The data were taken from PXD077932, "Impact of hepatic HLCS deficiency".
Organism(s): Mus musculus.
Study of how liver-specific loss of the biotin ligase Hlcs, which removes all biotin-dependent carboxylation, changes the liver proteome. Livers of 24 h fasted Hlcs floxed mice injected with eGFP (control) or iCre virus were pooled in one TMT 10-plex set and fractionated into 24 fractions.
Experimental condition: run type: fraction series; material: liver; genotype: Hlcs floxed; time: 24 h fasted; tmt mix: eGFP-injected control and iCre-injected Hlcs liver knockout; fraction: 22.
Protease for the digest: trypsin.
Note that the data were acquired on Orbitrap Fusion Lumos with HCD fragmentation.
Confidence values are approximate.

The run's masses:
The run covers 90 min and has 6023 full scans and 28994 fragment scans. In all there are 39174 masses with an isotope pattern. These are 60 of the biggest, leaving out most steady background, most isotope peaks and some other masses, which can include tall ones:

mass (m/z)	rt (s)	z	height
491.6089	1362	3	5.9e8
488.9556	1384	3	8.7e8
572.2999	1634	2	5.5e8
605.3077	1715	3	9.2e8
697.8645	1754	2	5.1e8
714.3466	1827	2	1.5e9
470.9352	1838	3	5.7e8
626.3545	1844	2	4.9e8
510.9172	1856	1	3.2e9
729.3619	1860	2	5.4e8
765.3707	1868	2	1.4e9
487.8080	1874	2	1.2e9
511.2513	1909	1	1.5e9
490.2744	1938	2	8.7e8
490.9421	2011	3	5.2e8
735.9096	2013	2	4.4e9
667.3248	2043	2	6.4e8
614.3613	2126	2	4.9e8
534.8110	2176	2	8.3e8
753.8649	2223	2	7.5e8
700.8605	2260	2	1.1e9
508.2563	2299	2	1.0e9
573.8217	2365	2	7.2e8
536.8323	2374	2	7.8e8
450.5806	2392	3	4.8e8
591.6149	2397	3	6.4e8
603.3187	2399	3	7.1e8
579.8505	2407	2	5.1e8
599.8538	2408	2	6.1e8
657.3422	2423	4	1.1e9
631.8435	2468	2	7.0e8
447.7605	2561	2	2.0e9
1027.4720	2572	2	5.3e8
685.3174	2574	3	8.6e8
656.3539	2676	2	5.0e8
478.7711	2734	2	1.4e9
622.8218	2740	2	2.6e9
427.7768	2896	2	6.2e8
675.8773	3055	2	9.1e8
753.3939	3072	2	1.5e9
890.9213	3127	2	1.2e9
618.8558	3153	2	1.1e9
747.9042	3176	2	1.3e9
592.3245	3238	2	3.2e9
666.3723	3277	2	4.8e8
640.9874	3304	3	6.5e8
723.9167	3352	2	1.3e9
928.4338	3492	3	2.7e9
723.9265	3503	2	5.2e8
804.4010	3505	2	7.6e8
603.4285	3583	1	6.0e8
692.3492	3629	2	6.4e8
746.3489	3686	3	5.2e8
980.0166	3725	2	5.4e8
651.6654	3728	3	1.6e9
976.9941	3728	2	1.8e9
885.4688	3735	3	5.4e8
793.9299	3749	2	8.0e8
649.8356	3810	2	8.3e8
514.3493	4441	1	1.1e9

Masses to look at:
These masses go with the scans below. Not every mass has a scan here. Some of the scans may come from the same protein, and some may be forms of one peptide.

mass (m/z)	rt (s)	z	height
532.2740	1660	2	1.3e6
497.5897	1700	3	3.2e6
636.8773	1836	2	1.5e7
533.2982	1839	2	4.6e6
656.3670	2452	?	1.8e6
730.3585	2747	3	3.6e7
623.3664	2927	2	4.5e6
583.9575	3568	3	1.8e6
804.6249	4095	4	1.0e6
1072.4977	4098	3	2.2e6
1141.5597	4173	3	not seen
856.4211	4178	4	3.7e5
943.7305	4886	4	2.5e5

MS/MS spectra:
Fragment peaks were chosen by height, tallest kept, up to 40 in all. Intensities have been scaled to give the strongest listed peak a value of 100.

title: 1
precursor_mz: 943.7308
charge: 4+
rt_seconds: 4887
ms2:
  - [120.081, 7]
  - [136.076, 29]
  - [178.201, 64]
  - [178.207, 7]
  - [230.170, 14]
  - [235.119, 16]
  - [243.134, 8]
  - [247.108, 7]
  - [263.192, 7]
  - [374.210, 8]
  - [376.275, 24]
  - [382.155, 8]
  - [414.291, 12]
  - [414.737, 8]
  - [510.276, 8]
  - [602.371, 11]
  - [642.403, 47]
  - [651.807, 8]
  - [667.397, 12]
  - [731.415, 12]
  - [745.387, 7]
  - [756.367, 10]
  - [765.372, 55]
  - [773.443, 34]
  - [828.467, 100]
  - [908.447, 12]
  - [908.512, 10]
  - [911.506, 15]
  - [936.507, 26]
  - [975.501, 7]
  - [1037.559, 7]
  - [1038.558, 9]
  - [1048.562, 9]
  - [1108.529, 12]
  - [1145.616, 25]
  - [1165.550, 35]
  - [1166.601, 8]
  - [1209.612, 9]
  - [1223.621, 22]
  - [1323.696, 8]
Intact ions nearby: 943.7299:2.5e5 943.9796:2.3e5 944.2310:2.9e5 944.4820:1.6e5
Assigned peaks: 376.275 [y1], 731.415 [y4], 828.467 [y5], 414.737 [y5(2+)], 975.501 [y6], 1209.612 [y8], 414.291 [b2], 642.403 [b4], 773.443 [b5], 936.507 [b6], 1037.559 [b7], 1166.601 [b8], 1223.621 [b9], 911.506 [y6-CH4SO], 1048.562 [y7-CH4SO], 1145.616 [y8-CH4SO], 908.512 [a6], 235.119 [int PH], 243.134 [int LE], 374.210 [int IM[Oxidation]I], 382.155 [int PHM[Oxidation]], 136.076 [immonium Y], 230.170 [whole tag], 1038.558 [b7 13C]
Proposed peptide: [TMT6plex]-AIIDMYTEGVADLEIM[Oxidation]ILYYPHM[Oxidation]PPEEK[TMT6plex] (0.90)

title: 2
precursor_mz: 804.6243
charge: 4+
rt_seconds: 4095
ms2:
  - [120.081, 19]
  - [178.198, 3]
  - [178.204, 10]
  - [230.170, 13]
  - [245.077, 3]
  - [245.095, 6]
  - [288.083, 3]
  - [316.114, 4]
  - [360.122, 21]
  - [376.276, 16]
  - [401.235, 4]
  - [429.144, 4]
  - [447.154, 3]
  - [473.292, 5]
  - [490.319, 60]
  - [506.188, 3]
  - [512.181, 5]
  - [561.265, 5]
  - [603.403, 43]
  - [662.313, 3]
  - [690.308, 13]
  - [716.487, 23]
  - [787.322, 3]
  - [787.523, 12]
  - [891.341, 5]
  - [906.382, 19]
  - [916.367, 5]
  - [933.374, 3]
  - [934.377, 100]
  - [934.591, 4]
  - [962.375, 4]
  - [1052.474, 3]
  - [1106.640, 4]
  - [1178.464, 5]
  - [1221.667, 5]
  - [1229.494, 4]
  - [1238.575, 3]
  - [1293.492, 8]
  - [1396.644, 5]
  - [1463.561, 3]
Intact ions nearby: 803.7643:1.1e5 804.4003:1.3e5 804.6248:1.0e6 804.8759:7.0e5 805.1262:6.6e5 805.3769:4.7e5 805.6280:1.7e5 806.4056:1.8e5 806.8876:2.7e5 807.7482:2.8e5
Assigned peaks: 376.276 [y1], 490.319 [y2], 603.403 [y3], 716.487 [y4], 787.523 [y5], 934.591 [y6], 1106.640 [y8], 1221.667 [y9], 401.235 [b2], 561.265 [b3], 690.308 [b4], 934.377 [b6], 1178.464 [b8], 1293.492 [b9], 473.292 [y2-NH3], 787.322 [b5-H2O], 916.367 [b6-H2O], 1229.494 [b9-CH4SO], 1463.561 [b11-H2O], 662.313 [a4], 906.382 [a6], 245.077 [int ED], 245.095 [int PM[Oxidation]], 288.083 [int DGD], 316.114 [int EDA], 360.122 [int PM[Oxidation]D], 447.154 [int PM[Oxidation]DS], 120.081 [immonium F], 230.170 [whole tag]
Proposed peptide: [TMT6plex]-GNC[Carbamidomethyl]EDEPM[Oxidation]DSTVEDAVDGDFALINK[TMT6plex] (0.99)

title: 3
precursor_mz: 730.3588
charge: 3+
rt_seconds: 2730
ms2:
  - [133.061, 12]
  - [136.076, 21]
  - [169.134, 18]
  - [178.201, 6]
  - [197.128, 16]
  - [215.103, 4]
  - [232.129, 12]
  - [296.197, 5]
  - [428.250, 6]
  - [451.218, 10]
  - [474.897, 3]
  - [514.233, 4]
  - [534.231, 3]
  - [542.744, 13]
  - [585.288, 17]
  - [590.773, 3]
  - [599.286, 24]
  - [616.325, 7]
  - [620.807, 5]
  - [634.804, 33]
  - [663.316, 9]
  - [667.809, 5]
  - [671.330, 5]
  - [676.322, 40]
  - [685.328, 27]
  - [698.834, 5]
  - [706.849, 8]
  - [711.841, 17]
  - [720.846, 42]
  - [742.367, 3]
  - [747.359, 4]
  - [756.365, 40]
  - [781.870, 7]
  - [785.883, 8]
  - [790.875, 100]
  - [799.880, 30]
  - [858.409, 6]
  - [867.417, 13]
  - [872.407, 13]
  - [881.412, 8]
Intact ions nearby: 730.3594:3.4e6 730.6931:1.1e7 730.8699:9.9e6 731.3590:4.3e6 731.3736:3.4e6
Assigned peaks: 133.061 [y1], 232.129 [y2], 428.250 [y4], 616.325 [b3], 514.233 [b6(2+)], 542.744 [b7(2+)], 599.286 [b8(2+)], 634.804 [b9(2+)], 685.328 [b10(2+)], 720.846 [b11(2+)], 756.365 [b12(2+)], 799.880 [b13(2+)], 881.412 [b14(2+)], 215.103 [y2-NH3], 534.231 [b7-NH3(2+)], 590.773 [b8-NH3(2+)], 676.322 [b10-H2O(2+)], 711.841 [b11-H2O(2+)], 747.359 [b12-H2O(2+)], 790.875 [b13-H2O(2+)], 872.407 [b14-H2O(2+)], 169.134 [int PV-CO], 197.128 [int PV], 296.197 [int PVV], 136.076 [immonium Y]
Proposed peptide: [TMT6plex]-DRDNHC[Carbamidomethyl]GLATAASYPVVN (0.99)

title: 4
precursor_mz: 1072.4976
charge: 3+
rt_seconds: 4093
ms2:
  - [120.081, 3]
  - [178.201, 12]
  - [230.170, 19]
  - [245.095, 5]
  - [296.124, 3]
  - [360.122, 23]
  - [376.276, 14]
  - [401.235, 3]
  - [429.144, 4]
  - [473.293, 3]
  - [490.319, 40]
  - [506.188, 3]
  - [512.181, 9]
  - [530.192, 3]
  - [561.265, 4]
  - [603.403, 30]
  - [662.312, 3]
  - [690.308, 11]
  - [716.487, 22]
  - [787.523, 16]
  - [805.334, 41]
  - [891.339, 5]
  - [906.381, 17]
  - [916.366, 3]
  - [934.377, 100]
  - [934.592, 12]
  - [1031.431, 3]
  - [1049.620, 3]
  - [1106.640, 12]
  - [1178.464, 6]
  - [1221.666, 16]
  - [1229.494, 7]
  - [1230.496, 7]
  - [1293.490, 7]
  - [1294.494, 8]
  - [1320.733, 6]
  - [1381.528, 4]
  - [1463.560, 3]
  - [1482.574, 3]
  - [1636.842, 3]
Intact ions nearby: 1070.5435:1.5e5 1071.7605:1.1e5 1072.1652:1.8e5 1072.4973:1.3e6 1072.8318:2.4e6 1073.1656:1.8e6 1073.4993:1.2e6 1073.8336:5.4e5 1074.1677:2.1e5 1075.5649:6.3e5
The same neutral mass as scan 2, in a different charge state and at about the same time. Recurring here: that scan's y1, y2, y3, y4, y5, y6, y8 and y9.
Assigned peaks: 376.276 [y1], 490.319 [y2], 603.403 [y3], 716.487 [y4], 787.523 [y5], 934.592 [y6], 1049.620 [y7], 1106.640 [y8], 1221.666 [y9], 1320.733 [y10], 401.235 [b2], 561.265 [b3], 690.308 [b4], 805.334 [b5], 934.377 [b6], 1031.431 [b7], 1178.464 [b8], 1293.490 [b9], 473.293 [y2-NH3], 916.366 [b6-H2O], 1229.494 [b9-CH4SO], 1463.560 [b11-H2O], 662.312 [a4], 906.381 [a6], 245.095 [int PM[Oxidation]], 360.122 [int PM[Oxidation]D], 120.081 [immonium F], 230.170 [whole tag], 1230.496 [b9-CH4SO 13C], 1294.494 [b9 13C]
Proposed peptide: [TMT6plex]-GNC[Carbamidomethyl]EDEPM[Oxidation]DSTVEDAVDGDFALINK[TMT6plex] (0.99)

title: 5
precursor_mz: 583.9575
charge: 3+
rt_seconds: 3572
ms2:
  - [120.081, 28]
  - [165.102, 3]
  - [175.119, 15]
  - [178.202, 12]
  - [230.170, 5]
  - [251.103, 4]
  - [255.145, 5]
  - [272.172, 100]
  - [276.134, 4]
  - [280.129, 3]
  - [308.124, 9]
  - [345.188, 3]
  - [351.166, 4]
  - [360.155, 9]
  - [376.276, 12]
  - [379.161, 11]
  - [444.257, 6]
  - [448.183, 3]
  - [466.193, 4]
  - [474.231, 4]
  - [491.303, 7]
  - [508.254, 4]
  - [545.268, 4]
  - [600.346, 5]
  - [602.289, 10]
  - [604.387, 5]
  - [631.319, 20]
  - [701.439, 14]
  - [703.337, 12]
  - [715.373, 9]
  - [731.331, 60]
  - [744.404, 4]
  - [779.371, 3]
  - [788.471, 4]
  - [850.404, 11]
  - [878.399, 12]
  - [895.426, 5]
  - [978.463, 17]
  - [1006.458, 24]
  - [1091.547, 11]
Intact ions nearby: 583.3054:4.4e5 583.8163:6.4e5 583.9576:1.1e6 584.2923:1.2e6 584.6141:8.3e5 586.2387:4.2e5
Assigned peaks: 175.119 [y1], 272.172 [y2], 631.319 [y5], 744.404 [y6], 703.337 [y12(2+)], 345.188 [b3], 474.231 [b4], 545.268 [b5], 602.289 [b6], 731.331 [b7], 878.399 [b8], 1006.458 [b9], 255.145 [y2-NH3], 779.371 [b14-H2O(2+)], 850.404 [a8], 978.463 [a9], 276.134 [int FQ], 360.155 [int PFD], 120.081 [immonium F]
Proposed peptide: TRSEAGEFQLPFDPR (0.99)

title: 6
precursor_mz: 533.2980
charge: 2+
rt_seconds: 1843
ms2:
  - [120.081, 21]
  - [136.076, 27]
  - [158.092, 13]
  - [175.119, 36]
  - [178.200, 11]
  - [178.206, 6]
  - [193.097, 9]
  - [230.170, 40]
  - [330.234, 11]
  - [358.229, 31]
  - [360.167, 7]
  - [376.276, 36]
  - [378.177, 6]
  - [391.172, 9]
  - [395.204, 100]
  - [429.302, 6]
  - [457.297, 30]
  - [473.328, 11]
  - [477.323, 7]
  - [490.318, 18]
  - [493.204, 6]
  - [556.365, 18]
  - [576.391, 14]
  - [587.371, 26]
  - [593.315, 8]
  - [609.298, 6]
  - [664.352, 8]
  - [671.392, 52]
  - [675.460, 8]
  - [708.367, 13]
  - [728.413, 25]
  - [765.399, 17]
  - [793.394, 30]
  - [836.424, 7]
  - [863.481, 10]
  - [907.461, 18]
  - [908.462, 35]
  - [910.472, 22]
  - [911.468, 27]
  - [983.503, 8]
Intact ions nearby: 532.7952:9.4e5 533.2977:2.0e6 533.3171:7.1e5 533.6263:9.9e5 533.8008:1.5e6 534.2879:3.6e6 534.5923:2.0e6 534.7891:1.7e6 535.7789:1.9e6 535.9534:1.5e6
Assigned peaks: 175.119 [y1], 395.204 [y3], 609.298 [y5], 708.367 [y6], 358.229 [b1], 457.297 [b2], 556.365 [b3], 671.392 [b4], 728.413 [b5], 158.092 [y1-NH3], 378.177 [y3-NH3], 493.204 [y4-NH3], 330.234 [a1], 429.302 [a2], 136.076 [immonium Y], 230.170 [whole tag]
Proposed peptide: [TMT6plex]-QVVN[Deamidated]GYR (0.99)

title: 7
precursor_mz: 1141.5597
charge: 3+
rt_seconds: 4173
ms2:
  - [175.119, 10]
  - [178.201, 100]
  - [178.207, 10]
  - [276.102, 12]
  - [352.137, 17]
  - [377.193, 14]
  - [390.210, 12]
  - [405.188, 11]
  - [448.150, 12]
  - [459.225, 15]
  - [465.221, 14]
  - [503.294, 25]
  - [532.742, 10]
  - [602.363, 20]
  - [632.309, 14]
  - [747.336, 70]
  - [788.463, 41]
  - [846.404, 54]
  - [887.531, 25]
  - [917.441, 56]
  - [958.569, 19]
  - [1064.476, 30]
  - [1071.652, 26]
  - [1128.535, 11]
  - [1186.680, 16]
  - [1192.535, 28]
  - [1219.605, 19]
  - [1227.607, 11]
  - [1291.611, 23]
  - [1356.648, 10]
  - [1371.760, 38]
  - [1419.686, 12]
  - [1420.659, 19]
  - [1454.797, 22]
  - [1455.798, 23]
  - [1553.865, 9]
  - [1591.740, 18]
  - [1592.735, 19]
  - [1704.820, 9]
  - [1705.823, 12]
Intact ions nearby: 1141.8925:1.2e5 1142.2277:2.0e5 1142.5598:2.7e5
Assigned peaks: 175.119 [y1], 390.210 [y3], 503.294 [y4], 602.363 [y5], 788.463 [y7], 887.531 [y8], 958.569 [y9], 1071.652 [y10], 1186.680 [y11], 1371.760 [y13], 632.309 [b4], 747.336 [b5], 846.404 [b6], 917.441 [b7], 1064.476 [b8], 1192.535 [b9], 1291.611 [b10], 1420.659 [b11], 1454.797 [y14-CH4SO], 1553.865 [y15-CH4SO], 1128.535 [b9-CH4SO], 1227.607 [b10-CH4SO], 1356.648 [b11-CH4SO], 276.102 [int M[Oxidation]Q], 448.150 [int M[Oxidation]GQD], 1455.798 [y14-CH4SO 13C]
Proposed peptide: [TMT6plex]-DSAEDVAM[Oxidation]QVEAQDAVM[Oxidation]GQDLAVSVVLTNR (0.99)

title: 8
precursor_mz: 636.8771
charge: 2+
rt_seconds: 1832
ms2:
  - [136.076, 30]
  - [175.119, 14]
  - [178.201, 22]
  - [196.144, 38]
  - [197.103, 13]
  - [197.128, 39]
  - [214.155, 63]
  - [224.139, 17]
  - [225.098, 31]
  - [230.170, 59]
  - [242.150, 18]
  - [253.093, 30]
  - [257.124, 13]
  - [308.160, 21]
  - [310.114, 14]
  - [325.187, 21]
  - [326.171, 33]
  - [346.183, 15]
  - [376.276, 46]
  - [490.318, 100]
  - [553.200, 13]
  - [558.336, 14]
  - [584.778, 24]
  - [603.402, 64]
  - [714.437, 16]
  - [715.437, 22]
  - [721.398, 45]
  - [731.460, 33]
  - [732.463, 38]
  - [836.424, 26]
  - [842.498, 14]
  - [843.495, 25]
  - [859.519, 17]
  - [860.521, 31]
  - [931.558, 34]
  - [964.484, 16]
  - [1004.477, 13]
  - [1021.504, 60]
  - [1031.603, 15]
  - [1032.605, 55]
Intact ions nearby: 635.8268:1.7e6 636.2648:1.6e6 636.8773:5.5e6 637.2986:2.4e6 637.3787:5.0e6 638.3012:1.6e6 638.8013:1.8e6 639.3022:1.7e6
Assigned peaks: 376.276 [y1], 490.318 [y2], 603.402 [y3], 731.460 [y4], 859.519 [y5], 1031.603 [y7], 242.150 [b2], 714.437 [y4-NH3], 842.498 [y5-NH3], 224.139 [b2-H2O], 325.187 [b3-H2O], 326.171 [b3-NH3], 214.155 [a2], 230.170 [whole tag]
Proposed peptide: QITAQQINK[TMT6plex] (0.99)

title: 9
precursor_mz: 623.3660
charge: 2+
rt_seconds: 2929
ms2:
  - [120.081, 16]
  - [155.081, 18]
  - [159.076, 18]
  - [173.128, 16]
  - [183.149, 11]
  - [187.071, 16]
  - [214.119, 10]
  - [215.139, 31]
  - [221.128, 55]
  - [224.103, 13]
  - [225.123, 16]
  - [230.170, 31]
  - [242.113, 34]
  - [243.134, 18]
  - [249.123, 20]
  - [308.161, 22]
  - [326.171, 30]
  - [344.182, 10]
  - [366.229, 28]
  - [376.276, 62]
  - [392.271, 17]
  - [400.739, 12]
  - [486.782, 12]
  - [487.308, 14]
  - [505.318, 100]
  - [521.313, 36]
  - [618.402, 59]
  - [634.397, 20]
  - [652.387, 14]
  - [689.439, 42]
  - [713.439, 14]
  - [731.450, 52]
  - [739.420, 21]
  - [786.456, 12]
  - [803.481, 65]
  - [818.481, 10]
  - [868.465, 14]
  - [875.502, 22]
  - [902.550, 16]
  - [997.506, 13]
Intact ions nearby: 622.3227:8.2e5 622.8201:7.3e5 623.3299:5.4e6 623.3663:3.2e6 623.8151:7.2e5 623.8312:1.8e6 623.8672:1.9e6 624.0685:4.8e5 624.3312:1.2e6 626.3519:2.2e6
Assigned peaks: no assignments
Proposed peptide: unidentified

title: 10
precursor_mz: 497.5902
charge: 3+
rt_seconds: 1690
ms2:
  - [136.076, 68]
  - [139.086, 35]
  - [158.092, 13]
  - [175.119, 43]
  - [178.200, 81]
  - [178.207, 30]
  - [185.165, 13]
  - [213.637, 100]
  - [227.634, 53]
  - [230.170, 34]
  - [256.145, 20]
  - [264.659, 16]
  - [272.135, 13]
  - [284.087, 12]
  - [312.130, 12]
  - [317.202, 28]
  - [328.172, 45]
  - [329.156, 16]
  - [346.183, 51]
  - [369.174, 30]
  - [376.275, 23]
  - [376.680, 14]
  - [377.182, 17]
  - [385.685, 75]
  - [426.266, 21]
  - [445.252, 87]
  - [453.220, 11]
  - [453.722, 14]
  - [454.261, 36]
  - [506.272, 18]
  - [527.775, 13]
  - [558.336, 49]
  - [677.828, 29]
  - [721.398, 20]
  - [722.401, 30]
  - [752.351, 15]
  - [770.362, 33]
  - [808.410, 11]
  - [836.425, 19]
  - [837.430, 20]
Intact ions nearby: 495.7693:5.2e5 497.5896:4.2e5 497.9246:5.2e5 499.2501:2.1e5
Assigned peaks: no assignments
Proposed peptide: no peptide assigned

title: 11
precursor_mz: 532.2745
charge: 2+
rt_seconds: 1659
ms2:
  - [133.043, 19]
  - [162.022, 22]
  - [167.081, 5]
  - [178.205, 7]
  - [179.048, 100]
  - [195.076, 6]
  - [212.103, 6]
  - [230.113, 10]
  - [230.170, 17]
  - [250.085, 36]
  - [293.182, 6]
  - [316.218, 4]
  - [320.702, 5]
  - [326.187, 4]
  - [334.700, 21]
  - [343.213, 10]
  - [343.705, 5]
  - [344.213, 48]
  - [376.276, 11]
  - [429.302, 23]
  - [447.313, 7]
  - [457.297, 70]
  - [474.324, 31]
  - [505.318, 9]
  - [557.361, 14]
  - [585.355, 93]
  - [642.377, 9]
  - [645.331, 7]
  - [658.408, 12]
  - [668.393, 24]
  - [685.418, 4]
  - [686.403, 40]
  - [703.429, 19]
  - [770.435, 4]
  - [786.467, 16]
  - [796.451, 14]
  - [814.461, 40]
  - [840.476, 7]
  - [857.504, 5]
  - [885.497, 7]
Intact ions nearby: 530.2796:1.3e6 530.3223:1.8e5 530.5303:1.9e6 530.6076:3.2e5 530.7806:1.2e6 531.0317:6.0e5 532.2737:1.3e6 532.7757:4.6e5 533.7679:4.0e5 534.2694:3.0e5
Assigned peaks: 179.048 [y1], 250.085 [y2], 344.213 [b1], 457.297 [b2], 585.355 [b3], 686.403 [b4], 814.461 [b5], 885.497 [b6], 668.393 [b4-H2O], 796.451 [b5-H2O], 316.218 [a1], 429.302 [a2], 557.361 [a3], 658.408 [a4], 786.467 [a5], 857.504 [a6], 212.103 [int QT-H2O], 230.113 [int QT], 133.043 [immonium C(cam)], 230.170 [whole tag]
Proposed peptide: [TMT6plex]-NLQTQAC[Carbamidomethyl] (0.99)

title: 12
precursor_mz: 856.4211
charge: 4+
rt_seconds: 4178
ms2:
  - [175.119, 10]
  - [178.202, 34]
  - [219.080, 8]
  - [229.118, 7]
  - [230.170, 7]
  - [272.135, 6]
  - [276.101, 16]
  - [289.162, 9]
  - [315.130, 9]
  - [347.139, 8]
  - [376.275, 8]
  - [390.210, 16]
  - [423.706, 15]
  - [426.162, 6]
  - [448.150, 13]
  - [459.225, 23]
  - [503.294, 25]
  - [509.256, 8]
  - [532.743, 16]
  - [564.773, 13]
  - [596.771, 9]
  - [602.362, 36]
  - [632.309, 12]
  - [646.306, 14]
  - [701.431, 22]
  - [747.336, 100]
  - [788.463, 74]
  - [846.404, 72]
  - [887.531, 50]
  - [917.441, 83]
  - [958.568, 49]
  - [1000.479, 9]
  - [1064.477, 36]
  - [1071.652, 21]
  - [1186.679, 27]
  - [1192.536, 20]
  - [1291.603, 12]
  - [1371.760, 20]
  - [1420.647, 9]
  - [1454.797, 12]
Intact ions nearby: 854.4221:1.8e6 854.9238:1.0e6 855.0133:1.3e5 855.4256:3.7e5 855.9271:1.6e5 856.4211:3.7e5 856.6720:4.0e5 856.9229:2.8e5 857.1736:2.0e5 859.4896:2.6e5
The same neutral mass as scan 7, in a different charge state and at about the same time. Recurring here: that scan's y4, y5, y7, y8, y9, y10, y11 and y13.
Assigned peaks: 175.119 [y1], 289.162 [y2], 390.210 [y3], 503.294 [y4], 602.362 [y5], 701.431 [y6], 788.463 [y7], 887.531 [y8], 958.568 [y9], 1071.652 [y10], 1186.679 [y11], 1371.760 [y13], 632.309 [b4], 747.336 [b5], 846.404 [b6], 917.441 [b7], 1064.477 [b8], 1192.536 [b9], 1291.603 [b10], 1420.647 [b11], 272.135 [y2-NH3], 1454.797 [y14-CH4SO], 1000.479 [b8-CH4SO], 219.080 [int AM[Oxidation]], 229.118 [int VE], 276.101 [int M[Oxidation]Q], 315.130 [int AQD], 347.139 [int AM[Oxidation]Q], 448.150 [int M[Oxidation]GQD], 230.170 [whole tag]
Proposed peptide: [TMT6plex]-DSAEDVAM[Oxidation]QVEAQDAVM[Oxidation]GQDLAVSVVLTNR (0.99)

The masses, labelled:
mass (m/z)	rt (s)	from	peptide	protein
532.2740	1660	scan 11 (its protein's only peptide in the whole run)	[TMT6plex]-NLQTQAC[Carbamidomethyl]	C8a (rests on one peptide)
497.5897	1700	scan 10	unknown	-
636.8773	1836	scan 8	QITAQQINK[TMT6plex]	Upf1
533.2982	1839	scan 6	[TMT6plex]-QVVN[Deamidated]GYR	Ctsl
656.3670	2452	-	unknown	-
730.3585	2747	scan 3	[TMT6plex]-DRDNHC[Carbamidomethyl]GLATAASYPVVN	Ctsl
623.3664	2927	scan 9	unknown	-
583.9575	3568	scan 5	TRSEAGEFQLPFDPR	Tgm1
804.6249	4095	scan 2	[TMT6plex]-GNC[Carbamidomethyl]EDEPM[Oxidation]DSTVEDAVDGDFALINK[TMT6plex]	Ate1
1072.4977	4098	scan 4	[TMT6plex]-GNC[Carbamidomethyl]EDEPM[Oxidation]DSTVEDAVDGDFALINK[TMT6plex]	Ate1
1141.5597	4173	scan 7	[TMT6plex]-DSAEDVAM[Oxidation]QVEAQDAVM[Oxidation]GQDLAVSVVLTNR	Tgm1
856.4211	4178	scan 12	[TMT6plex]-DSAEDVAM[Oxidation]QVEAQDAVM[Oxidation]GQDLAVSVVLTNR	Tgm1
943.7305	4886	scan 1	[TMT6plex]-AIIDMYTEGVADLEIM[Oxidation]ILYYPHM[Oxidation]PPEEK[TMT6plex]	Gsta3

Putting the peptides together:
- Scans 3 and 6: 2 peptides of Procathepsin L (Ctsl, P06797). These scans cover residues 90-96 and 317-334 of its 334 residues.
- Scans 5, 7 and 12: 2 peptides of Protein-glutamine gamma-glutamyltransferase K (Tgm1, Q9JLF6). These scans cover residues 225-239 and 573-602 of its 815 residues.